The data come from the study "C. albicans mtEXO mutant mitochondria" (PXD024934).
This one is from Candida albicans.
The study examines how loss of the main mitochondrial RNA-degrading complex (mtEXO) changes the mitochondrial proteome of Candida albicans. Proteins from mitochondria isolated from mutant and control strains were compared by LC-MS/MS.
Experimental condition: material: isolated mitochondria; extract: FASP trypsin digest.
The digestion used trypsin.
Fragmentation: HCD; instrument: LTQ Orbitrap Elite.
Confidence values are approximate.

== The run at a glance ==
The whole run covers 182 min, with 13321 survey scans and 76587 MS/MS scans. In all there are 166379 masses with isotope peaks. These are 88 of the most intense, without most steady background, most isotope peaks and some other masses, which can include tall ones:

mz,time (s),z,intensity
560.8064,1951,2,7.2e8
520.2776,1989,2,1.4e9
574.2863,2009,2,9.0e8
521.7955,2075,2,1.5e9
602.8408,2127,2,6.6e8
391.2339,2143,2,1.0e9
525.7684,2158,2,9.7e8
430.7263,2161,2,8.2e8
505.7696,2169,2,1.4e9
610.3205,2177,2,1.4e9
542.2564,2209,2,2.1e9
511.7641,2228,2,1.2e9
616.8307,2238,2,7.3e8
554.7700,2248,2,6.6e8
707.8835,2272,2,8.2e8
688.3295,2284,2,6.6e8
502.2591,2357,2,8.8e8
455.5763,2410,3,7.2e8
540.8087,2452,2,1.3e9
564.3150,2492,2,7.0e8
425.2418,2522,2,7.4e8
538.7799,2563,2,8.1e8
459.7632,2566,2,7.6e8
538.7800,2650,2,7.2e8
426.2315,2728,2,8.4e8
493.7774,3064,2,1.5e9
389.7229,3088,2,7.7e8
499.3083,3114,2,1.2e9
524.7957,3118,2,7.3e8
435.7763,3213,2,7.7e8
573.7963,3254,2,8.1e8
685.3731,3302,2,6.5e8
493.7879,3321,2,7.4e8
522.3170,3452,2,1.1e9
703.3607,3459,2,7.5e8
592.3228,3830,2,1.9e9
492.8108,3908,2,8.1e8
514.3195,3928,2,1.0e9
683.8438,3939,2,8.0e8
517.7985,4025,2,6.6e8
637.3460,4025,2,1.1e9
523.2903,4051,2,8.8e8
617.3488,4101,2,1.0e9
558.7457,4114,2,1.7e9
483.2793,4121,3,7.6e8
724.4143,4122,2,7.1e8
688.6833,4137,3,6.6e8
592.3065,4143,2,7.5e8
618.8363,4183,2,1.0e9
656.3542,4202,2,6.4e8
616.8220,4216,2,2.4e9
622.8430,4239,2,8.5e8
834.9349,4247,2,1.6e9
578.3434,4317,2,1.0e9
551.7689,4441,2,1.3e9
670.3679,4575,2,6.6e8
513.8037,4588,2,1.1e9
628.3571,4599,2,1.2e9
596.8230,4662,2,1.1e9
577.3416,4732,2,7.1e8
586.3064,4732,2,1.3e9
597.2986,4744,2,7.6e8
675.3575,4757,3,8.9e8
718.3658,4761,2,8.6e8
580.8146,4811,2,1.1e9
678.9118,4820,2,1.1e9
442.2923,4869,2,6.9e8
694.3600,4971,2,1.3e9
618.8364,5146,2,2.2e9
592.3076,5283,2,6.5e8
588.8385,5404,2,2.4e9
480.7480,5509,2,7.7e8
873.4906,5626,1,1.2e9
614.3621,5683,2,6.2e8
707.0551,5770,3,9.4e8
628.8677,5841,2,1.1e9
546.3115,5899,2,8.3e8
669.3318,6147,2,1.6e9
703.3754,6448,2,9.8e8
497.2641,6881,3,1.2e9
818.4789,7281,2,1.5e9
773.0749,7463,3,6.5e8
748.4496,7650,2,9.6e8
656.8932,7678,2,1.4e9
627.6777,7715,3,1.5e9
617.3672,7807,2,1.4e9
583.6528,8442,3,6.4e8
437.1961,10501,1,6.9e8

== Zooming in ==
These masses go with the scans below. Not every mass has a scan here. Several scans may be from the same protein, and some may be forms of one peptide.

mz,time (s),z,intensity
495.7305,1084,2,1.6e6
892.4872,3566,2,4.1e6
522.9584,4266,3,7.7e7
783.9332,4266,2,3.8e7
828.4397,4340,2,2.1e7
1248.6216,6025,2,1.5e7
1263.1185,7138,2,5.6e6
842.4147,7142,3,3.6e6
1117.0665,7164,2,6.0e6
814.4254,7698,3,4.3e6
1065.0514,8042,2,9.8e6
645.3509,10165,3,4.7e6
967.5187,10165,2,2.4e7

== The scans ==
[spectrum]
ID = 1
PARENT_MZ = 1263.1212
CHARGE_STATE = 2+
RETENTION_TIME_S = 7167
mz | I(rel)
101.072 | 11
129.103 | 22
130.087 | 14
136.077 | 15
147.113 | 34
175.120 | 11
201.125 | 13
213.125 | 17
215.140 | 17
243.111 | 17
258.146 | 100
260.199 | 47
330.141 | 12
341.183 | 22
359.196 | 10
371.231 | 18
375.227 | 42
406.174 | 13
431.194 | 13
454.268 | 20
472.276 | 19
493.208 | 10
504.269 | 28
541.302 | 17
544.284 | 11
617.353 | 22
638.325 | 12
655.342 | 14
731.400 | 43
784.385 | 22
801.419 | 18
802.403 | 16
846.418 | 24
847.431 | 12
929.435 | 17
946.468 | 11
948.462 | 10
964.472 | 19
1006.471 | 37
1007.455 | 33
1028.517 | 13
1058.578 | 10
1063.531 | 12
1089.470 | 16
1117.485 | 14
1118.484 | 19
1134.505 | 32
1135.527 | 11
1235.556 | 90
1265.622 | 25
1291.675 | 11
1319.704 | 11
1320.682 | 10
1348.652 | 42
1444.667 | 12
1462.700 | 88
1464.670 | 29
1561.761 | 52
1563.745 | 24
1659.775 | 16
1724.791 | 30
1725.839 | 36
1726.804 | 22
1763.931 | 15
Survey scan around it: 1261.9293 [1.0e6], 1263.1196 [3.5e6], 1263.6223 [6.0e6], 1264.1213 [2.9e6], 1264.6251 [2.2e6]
Top candidate: SGLLTSNQYVNLTQC(cam)DNLEDLK [0.99]
From: V-type proton ATPase subunit (VMA6, A0A1D8PKX3)
Assigned peaks: 258.146 is b3, 1235.556 is y10, 1462.700 is y12, 1561.761 is y13, 260.199 is y2, 731.400 is y6, 1348.652 is y11, 375.227 is y3, 147.113 is y1, 1134.505 is y9, 1724.791 is y14, 504.269 is y4, 846.418 is y7, 617.353 is y5, 129.103 is y1-H2O, 784.385 is b8-NH3, 454.268 is b5-H2O, 1118.484 is y9-NH3 isotope, 472.276 is b5, 964.472 is b9, 801.419 is b8, 371.231 is b4, 541.302 is b6-H2O, 215.140 is int(LT), 243.111 is int(NQ), 136.077 is Imm-Y, 1117.485 is y9-NH3, 130.087 is y1-NH3, 655.342 is b7-H2O, 406.174 is int(NQY), 431.194 is int(TSNQ), 330.141 is int(SNQ), 1063.531 is b10, 1444.667 is y12-H2O, 946.468 is b9-H2O, 101.072 is Imm-Q, 493.208 is int(SNQY)

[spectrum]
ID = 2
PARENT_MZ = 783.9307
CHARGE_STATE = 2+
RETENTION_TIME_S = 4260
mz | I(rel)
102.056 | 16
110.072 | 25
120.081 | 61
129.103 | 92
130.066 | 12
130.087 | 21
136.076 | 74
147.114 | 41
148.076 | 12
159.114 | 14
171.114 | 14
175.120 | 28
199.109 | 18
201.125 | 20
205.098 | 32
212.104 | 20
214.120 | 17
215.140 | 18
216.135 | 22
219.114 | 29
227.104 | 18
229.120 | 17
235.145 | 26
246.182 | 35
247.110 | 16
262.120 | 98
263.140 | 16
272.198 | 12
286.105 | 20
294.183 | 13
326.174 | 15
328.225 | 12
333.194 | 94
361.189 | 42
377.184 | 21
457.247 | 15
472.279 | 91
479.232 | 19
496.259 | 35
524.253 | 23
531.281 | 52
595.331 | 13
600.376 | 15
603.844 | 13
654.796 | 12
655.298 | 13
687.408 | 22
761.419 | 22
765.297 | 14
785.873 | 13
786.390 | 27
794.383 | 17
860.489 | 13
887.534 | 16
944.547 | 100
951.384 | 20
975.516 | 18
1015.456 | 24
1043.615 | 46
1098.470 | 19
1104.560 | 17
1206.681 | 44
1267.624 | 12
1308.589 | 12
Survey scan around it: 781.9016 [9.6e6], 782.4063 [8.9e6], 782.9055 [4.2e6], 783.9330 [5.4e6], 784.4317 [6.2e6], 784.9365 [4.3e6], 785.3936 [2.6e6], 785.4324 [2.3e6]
Top candidate: FGGVYVGSLSKPEVK [0.99]
From: Pyruvate decarboxylase (PDC11, P83779)
Assigned peaks: 944.547 is y9, 262.120 is b3, 333.194 is a4, 129.103 is y1-H2O, 472.279 is y4, 136.076 is Imm-Y, 120.081 is Imm-F, 1043.615 is y10, 1206.681 is y11, 361.189 is b4, 147.114 is y1, 496.259 is a5, 246.182 is y2, 205.098 is b2, 235.145 is int(VY-CO), 524.253 is b5, 216.135 is int(SK), 687.408 is y6, 377.184 is int(GGVY), 130.087 is y1-NH3, 201.125 is int(SL), 227.104 is int(PE), 199.109 is int(PE-CO), 214.120 is int(GGV), 229.120 is int(EV), 263.140 is int(VY), 102.056 is Imm-E, 326.174 is int(PEV), 600.376 is y5, 603.844 is y11^2, 595.331 is y11-NH3^2

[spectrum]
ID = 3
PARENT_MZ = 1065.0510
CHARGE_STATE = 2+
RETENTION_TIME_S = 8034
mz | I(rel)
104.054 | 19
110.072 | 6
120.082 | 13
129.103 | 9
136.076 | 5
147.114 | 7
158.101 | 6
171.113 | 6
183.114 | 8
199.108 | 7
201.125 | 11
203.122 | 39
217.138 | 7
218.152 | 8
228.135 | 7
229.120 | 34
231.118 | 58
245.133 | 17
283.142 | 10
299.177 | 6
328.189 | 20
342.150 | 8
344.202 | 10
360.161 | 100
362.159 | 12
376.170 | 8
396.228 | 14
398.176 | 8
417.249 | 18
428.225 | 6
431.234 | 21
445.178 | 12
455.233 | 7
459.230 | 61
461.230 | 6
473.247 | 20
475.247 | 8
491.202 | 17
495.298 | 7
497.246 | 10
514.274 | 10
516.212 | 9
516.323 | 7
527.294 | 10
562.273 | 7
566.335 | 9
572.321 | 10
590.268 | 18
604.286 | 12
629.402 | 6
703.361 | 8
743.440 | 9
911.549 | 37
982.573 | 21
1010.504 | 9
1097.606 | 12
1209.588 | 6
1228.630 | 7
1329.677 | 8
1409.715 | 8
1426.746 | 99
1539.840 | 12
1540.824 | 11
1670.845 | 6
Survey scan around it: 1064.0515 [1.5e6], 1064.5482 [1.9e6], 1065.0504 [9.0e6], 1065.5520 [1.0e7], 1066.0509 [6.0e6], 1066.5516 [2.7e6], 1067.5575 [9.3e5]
Top candidate: MVEVMLPTMDAPANLVAQAK [0.99]
From: Pyruvate decarboxylase (PDC11, P83779)
Assigned peaks: 360.161 is b3, 1426.746 is y14, 459.230 is b4, 231.118 is b2, 203.122 is a2, 911.549 is y9, 229.120 is int(VE), 982.573 is y10, 431.234 is a4, 328.189 is int(VEV), 473.247 is int(EVML), 104.054 is Imm-M, 590.268 is b5, 417.249 is y4, 245.133 is int(ML), 396.228 is int(PANL), 1097.606 is y11, 1539.840 is y15, 445.178 is int(PTMD), 201.125 is y2-NH3, 283.142 is int(PAN), 344.202 is int(VML), 566.335 is int(PANLVA), 129.103 is y1-H2O, 743.440 is y7, 516.212 is int(PTMDA), 1409.715 is y14-NH3, 342.150 is b3-H2O, 218.152 is y2, 703.361 is b6, 1329.677 is y13, 516.323 is y5, 228.135 is int(NL), 1228.630 is y12, 495.298 is int(PANLV), 147.114 is y1, 562.273 is a5, 199.108 is int(PT), 217.138 is int(ML-CO), 1670.845 is y16, 629.402 is y6, 171.113 is int(VA)

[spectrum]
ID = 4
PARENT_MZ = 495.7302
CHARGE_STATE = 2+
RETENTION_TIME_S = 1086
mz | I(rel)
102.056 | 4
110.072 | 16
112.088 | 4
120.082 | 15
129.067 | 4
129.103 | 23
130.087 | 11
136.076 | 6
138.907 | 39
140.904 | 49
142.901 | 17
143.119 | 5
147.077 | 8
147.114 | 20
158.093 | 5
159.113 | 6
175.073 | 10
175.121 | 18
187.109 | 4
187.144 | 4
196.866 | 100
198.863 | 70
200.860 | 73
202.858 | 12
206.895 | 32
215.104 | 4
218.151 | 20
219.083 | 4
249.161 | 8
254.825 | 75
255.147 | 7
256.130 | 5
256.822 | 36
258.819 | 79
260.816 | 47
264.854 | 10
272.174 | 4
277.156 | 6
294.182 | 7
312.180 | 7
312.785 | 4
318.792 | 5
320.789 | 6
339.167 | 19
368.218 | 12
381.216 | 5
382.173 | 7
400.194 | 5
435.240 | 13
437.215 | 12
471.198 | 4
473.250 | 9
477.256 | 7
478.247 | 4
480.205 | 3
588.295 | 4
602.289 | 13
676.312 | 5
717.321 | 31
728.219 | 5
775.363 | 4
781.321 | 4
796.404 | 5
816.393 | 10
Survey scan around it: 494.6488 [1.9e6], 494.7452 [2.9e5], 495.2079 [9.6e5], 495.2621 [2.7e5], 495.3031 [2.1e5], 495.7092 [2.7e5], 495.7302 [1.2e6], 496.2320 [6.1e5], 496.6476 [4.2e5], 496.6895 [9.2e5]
Top candidate: SSVDESNPR [0.90]
From: Pyruvate decarboxylase (PDC11, P83779)
Assigned peaks: 717.321 is y6, 175.121 is y1, 602.289 is y5, 816.393 is y7, 175.073 is b2, 473.250 is y4, 147.077 is a2, 255.147 is y2-NH3, 256.130 is b3-H2O, 158.093 is y1-NH3, 102.056 is Imm-E, 272.174 is y2, 112.088 is Imm-R-NH3

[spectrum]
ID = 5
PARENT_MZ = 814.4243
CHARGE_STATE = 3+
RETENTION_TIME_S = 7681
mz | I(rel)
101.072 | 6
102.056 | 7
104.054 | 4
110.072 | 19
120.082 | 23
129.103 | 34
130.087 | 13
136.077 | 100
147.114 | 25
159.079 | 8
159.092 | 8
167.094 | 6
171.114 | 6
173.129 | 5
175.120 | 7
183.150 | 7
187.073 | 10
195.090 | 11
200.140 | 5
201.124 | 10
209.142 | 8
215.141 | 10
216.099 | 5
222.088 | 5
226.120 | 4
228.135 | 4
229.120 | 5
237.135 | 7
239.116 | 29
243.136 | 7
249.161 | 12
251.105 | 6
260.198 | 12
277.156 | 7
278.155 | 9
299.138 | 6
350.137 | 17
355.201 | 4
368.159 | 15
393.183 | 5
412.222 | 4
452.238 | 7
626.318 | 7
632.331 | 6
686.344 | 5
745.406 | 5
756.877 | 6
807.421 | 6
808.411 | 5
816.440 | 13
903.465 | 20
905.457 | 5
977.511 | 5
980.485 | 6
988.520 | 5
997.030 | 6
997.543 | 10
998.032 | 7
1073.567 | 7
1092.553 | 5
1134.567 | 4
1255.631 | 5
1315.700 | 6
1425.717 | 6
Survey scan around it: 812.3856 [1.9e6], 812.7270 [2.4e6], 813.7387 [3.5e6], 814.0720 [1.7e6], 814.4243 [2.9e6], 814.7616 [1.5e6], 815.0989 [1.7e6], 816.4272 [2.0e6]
Top candidate: DAYVYQRPVYIGLPSNLVDMK [0.99]
From: Pyruvate decarboxylase (PDC11, P83779)
Assigned peaks: 136.077 is Imm-Y, 129.103 is y1-H2O, 147.114 is y1, 903.465 is y8, 350.137 is b3, 130.087 is y1-NH3, 187.073 is b2, 278.155 is y2, 159.079 is a2, 452.238 is y8^2, 1073.567 is y10, 626.318 is int(PSNLVD), 299.138 is int(PSN), 997.030 is y17^2, 1425.717 is b12, 101.072 is Imm-Q, 1092.553 is b9, 393.183 is y3, 988.520 is y17-NH3^2, 355.201 is int(GLPS), 104.054 is Imm-M, 412.222 is int(LPSN)

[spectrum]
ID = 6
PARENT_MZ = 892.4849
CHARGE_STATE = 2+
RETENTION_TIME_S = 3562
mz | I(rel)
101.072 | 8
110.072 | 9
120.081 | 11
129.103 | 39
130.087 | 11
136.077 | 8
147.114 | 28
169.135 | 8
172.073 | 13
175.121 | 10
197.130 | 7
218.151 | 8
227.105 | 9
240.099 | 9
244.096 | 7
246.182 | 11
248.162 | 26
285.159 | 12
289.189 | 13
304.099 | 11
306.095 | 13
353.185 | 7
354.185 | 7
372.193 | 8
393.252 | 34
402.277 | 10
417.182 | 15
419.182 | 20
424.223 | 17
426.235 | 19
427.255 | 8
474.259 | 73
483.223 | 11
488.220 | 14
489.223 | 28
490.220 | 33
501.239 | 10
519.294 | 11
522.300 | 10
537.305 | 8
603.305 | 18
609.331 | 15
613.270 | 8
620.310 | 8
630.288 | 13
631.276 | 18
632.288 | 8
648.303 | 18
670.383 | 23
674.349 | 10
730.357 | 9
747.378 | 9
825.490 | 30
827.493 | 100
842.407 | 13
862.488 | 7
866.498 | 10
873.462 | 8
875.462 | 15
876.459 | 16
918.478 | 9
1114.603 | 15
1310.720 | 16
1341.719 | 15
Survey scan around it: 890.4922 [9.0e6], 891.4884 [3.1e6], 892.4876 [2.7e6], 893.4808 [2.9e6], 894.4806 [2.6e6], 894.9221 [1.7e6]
Top candidate: KSINPNYTPVPVPETK [0.90]
From: Pyruvate decarboxylase (PDC11, P83779)
Assigned peaks: 474.259 is y4, 129.103 is y1-H2O, 393.252 is int(PVPV), 147.114 is y1, 248.162 is y2, 670.383 is y6, 426.235 is b4-NH3, 1310.720 is b12, 1341.719 is y12, 1114.603 is b10, 130.087 is y1-NH3, 522.300 is b5-H2O, 866.498 is y8, 918.478 is b8, 136.077 is Imm-Y

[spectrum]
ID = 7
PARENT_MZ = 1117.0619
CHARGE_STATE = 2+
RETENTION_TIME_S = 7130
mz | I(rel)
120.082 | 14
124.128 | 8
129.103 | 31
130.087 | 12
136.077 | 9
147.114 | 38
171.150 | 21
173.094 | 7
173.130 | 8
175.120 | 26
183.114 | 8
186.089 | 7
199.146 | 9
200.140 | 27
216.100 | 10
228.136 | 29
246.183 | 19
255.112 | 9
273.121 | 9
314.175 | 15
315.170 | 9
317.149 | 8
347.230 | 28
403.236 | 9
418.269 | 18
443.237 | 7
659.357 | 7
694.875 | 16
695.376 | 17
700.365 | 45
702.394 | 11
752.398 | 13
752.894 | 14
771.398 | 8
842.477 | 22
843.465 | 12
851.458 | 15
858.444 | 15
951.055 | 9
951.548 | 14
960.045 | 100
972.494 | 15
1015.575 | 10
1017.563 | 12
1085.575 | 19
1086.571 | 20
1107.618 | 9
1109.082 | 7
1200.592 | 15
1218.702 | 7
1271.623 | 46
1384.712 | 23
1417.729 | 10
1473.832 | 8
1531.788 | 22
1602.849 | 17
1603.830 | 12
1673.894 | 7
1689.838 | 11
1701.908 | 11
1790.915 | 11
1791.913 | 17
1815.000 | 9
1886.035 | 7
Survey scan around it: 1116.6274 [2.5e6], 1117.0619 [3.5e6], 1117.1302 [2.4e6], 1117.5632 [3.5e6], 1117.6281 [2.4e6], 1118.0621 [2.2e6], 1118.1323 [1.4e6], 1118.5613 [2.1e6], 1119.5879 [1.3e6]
Top candidate: NISQTSAFIADINSAPAEIDR [0.99]
From: Pyruvate decarboxylase (PDC11, P83779)
Assigned peaks: 1271.623 is y12, 700.365 is y6, 228.136 is b2, 200.140 is a2, 175.120 is y1, 1384.712 is y13, 1531.788 is y14, 1086.571 is y10 isotope, 1085.575 is y10, 1791.913 is y17 isotope, 1602.849 is y15, 972.494 is y9, 1200.592 is y11, 858.444 is y8, 120.082 is Imm-F, 1689.838 is y16, 1790.915 is y17, 273.121 is y2-NH3, 315.170 is b3, 403.236 is y3, 317.149 is int(SQT), 771.398 is y7
Likely co-fragmented peptide: VVDPTTFVRPIYAGNALATVK [z=2] - 147.114 is y1, 199.146 is b2, 246.183 is y2, 314.175 is b3, 347.230 is y3, 418.269 is y4, 1701.908 is b16, 1815.000 is b17, 1886.035 is b18

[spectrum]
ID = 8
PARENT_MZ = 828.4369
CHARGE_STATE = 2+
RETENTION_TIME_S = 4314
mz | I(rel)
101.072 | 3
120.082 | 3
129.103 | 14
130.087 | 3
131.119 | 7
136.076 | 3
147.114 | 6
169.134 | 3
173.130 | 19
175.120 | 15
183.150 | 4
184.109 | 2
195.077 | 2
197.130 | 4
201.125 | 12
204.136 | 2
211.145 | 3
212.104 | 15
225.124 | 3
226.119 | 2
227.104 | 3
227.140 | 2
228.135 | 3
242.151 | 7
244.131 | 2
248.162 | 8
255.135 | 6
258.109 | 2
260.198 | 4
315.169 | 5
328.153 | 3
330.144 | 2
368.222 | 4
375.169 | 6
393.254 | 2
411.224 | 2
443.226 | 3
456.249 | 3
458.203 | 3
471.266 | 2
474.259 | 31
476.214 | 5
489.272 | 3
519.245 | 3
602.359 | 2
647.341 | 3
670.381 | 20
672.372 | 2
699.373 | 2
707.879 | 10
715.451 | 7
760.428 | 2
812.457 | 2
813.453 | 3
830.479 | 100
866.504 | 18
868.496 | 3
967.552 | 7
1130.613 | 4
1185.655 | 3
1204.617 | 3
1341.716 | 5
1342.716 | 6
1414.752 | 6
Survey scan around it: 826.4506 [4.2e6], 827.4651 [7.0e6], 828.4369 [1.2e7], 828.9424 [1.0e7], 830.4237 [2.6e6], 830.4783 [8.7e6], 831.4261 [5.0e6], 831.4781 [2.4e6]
Compared with scan 6, the neutral mass is about 128.10 Da lighter. Shared peaks include scan 6's y1, y2, y4, y6, y8 and y12.
Top candidate: SINPNYTPVPVPETK [0.99]
From: Pyruvate decarboxylase (PDC11, P83779)
Assigned peaks: 474.259 is y4, 670.381 is y6, 173.130 is a2, 866.504 is y8, 129.103 is y1-H2O, 201.125 is b2, 248.162 is y2, 967.552 is y9, 1342.716 is y12 isotope, 375.169 is int(PNY), 147.114 is y1, 1341.716 is y12, 315.169 is b3, 476.214 is int(PNYT), 1130.613 is y10, 328.153 is int(PET), 136.076 is Imm-Y, 456.249 is y4-H2O, 130.087 is y1-NH3, 393.254 is int(PVPV)

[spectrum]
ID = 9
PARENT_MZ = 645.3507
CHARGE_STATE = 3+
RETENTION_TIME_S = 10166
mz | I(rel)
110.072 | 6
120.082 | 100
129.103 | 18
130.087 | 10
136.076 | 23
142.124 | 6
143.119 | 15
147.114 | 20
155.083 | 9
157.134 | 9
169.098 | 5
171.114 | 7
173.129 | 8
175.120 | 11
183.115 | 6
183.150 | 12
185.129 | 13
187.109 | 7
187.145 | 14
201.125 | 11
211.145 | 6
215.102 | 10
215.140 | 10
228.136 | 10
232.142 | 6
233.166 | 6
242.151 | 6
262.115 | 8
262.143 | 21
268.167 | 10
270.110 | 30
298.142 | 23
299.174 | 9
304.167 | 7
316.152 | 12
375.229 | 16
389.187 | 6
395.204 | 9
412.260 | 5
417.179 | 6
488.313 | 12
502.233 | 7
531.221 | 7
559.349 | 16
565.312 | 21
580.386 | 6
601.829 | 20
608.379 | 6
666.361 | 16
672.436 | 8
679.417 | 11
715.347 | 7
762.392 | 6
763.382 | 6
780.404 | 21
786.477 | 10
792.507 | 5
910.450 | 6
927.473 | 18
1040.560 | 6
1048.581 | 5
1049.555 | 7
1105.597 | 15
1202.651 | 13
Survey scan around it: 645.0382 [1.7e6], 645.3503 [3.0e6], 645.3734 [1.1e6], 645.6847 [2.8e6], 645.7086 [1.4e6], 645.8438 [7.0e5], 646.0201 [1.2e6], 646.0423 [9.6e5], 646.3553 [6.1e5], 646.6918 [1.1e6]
Top candidate: VDTVFGLPGDFNLALLDK [0.99]
From: Pyruvate decarboxylase (PDC11, P83779)
Assigned peaks: 120.082 is Imm-F, 270.110 is int(PGD), 298.142 is b3-H2O, 262.143 is y2, 601.829 is y11^2, 147.114 is y1, 129.103 is y1-H2O, 375.229 is y3, 559.349 is y5, 143.119 is int(GL-CO), 1105.597 is y10, 185.129 is int(LA), 1202.651 is y11, 316.152 is b3, 183.150 is int(LP-CO), 488.313 is y4, 201.125 is int(TV), 268.167 is int(GLP), 228.136 is int(NL), 786.477 is y7, 130.087 is y1-NH3, 215.102 is b2, 299.174 is int(NLA), 155.083 is int(PG), 157.134 is int(LA-CO), 672.436 is y6, 173.129 is int(TV-CO), 304.167 is int(VFG), 171.114 is int(GL), 531.221 is int(PGDFN), 187.109 is a2, 417.179 is int(PGDF), 183.115 is int(TV-H2O), 211.145 is int(LP), 1048.581 is y9, 412.260 is int(NLAL)
Likely co-fragmented peptide: ITPLGLGGLALFNTGLYGR [z=3] - 175.120 is y1, 215.140 is b2, 232.142 is y2, 395.204 is y3, 565.312 is y5, 666.361 is y6, 780.404 is y7, 927.473 is y8, 1040.560 is y9

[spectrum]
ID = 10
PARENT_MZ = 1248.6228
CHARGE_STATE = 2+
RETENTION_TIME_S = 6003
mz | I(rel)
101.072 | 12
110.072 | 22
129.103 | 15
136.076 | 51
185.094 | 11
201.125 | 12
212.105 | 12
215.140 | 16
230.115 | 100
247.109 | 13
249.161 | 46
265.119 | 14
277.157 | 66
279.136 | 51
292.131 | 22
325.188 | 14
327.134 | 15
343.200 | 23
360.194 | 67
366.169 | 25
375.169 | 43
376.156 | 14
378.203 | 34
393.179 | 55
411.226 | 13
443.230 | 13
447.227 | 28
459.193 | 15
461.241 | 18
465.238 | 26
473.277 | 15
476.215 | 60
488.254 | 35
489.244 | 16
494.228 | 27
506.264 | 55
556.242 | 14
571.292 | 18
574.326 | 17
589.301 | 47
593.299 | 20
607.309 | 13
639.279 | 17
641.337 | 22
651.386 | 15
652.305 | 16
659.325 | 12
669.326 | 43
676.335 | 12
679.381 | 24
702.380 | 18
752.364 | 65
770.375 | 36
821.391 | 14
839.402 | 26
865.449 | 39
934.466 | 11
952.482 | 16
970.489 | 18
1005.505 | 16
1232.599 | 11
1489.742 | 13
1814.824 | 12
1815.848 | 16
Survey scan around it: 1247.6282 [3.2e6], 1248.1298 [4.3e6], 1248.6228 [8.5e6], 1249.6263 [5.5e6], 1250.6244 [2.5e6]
Top candidate: IDLSLHPNDPESQ(deam)TEVIETVEK as its M+2 isotope [0.55]; or PKPRYFMQDDDQAIHREPPR [0.15]; or none of these [0.30]
From: Pyruvate decarboxylase (PDC11, P83779), if the peptide is right
Assigned peaks for the leading candidate: 679.381 is b6, 110.072 is Imm-H, 1815.848 is y16, 1005.505 is b9, 651.386 is a6, 129.103 is y1-H2O, 411.226 is b4-H2O, 1489.742 is y13, 201.125 is a2

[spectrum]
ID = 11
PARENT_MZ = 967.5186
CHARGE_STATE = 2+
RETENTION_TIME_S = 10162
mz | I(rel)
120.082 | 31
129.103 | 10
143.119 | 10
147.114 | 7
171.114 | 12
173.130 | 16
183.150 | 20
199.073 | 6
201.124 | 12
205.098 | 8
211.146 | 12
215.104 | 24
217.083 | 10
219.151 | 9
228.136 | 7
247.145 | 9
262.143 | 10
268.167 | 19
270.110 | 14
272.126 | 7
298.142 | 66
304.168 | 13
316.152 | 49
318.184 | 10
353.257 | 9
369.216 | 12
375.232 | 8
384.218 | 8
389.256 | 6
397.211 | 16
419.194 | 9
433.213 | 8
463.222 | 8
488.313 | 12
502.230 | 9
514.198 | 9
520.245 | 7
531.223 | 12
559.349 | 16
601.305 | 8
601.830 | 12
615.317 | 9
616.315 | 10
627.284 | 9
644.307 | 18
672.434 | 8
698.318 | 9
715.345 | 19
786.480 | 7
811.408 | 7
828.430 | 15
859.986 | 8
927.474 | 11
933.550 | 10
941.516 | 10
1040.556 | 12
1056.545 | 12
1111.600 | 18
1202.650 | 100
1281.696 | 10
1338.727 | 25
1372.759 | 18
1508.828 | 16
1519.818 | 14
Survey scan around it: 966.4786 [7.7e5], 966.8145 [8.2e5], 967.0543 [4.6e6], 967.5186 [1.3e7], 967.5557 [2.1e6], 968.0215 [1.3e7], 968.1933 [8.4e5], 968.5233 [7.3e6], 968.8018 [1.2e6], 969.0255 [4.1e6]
The same neutral mass as scan 9, at another charge and at about the same time. Shared peaks include scan 9's y1, y2, y4, y5, y6, y7, y11 and y11^2.
Top candidate: VDTVFGLPGDFNLALLDK [0.99]
From: Pyruvate decarboxylase (PDC11, P83779)
Assigned peaks: 1202.650 is y11, 298.142 is b3-H2O, 316.152 is b3, 120.082 is Imm-F, 215.104 is b2, 183.150 is int(LP-CO), 268.167 is int(GLP), 644.307 is int(PGDFNL), 1372.759 is y13, 173.130 is int(TV-CO), 397.211 is b4-H2O, 559.349 is y5, 1519.818 is y14, 270.110 is int(PGD), 304.168 is int(VFG), 488.313 is y4, 601.830 is y11^2, 201.124 is int(TV), 211.146 is int(LP), 171.114 is int(GL), 531.223 is int(PGDFN), 129.103 is y1-H2O, 262.143 is y2, 933.550 is y8, 318.184 is int(FGL), 217.083 is int(DT), 143.119 is int(GL-CO), 247.145 is int(VF), 219.151 is int(VF-CO), 205.098 is int(FG), 601.305 is b6-H2O, 463.222 is int(DTVF), 672.434 is y6, 228.136 is int(NL), 147.114 is y1, 786.480 is y7, 199.073 is int(DT-H2O)

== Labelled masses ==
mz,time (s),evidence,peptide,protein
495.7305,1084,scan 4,SSVDESNPR,PDC11
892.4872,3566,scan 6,KSINPNYTPVPVPETK,PDC11
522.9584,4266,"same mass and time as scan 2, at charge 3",FGGVYVGSLSKPEVK,PDC11
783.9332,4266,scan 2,FGGVYVGSLSKPEVK,PDC11
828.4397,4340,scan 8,SINPNYTPVPVPETK,PDC11
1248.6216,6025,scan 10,IDLSLHPNDPESQ(deam)TEVIETVEK as its M+2 isotope (uncertain),"PDC11, if the peptide is right"
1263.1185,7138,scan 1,SGLLTSNQYVNLTQC(cam)DNLEDLK,VMA6
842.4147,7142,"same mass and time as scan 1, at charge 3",SGLLTSNQYVNLTQC(cam)DNLEDLK,VMA6
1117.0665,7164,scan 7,NISQTSAFIADINSAPAEIDR,PDC11
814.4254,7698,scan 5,DAYVYQRPVYIGLPSNLVDMK,PDC11
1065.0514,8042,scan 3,MVEVMLPTMDAPANLVAQAK,PDC11
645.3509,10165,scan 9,VDTVFGLPGDFNLALLDK,PDC11
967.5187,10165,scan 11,VDTVFGLPGDFNLALLDK,PDC11

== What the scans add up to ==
- Scans 2, 3, 4, 5, 6, 7, 8, 9 and 11: 8 peptides of Pyruvate decarboxylase (PDC11, P83779). These scans cover residues 19-36, 133-153, 157-177, 252-275, 341-356 and 539-558 of its 567 residues. Scan 10 may belong here too.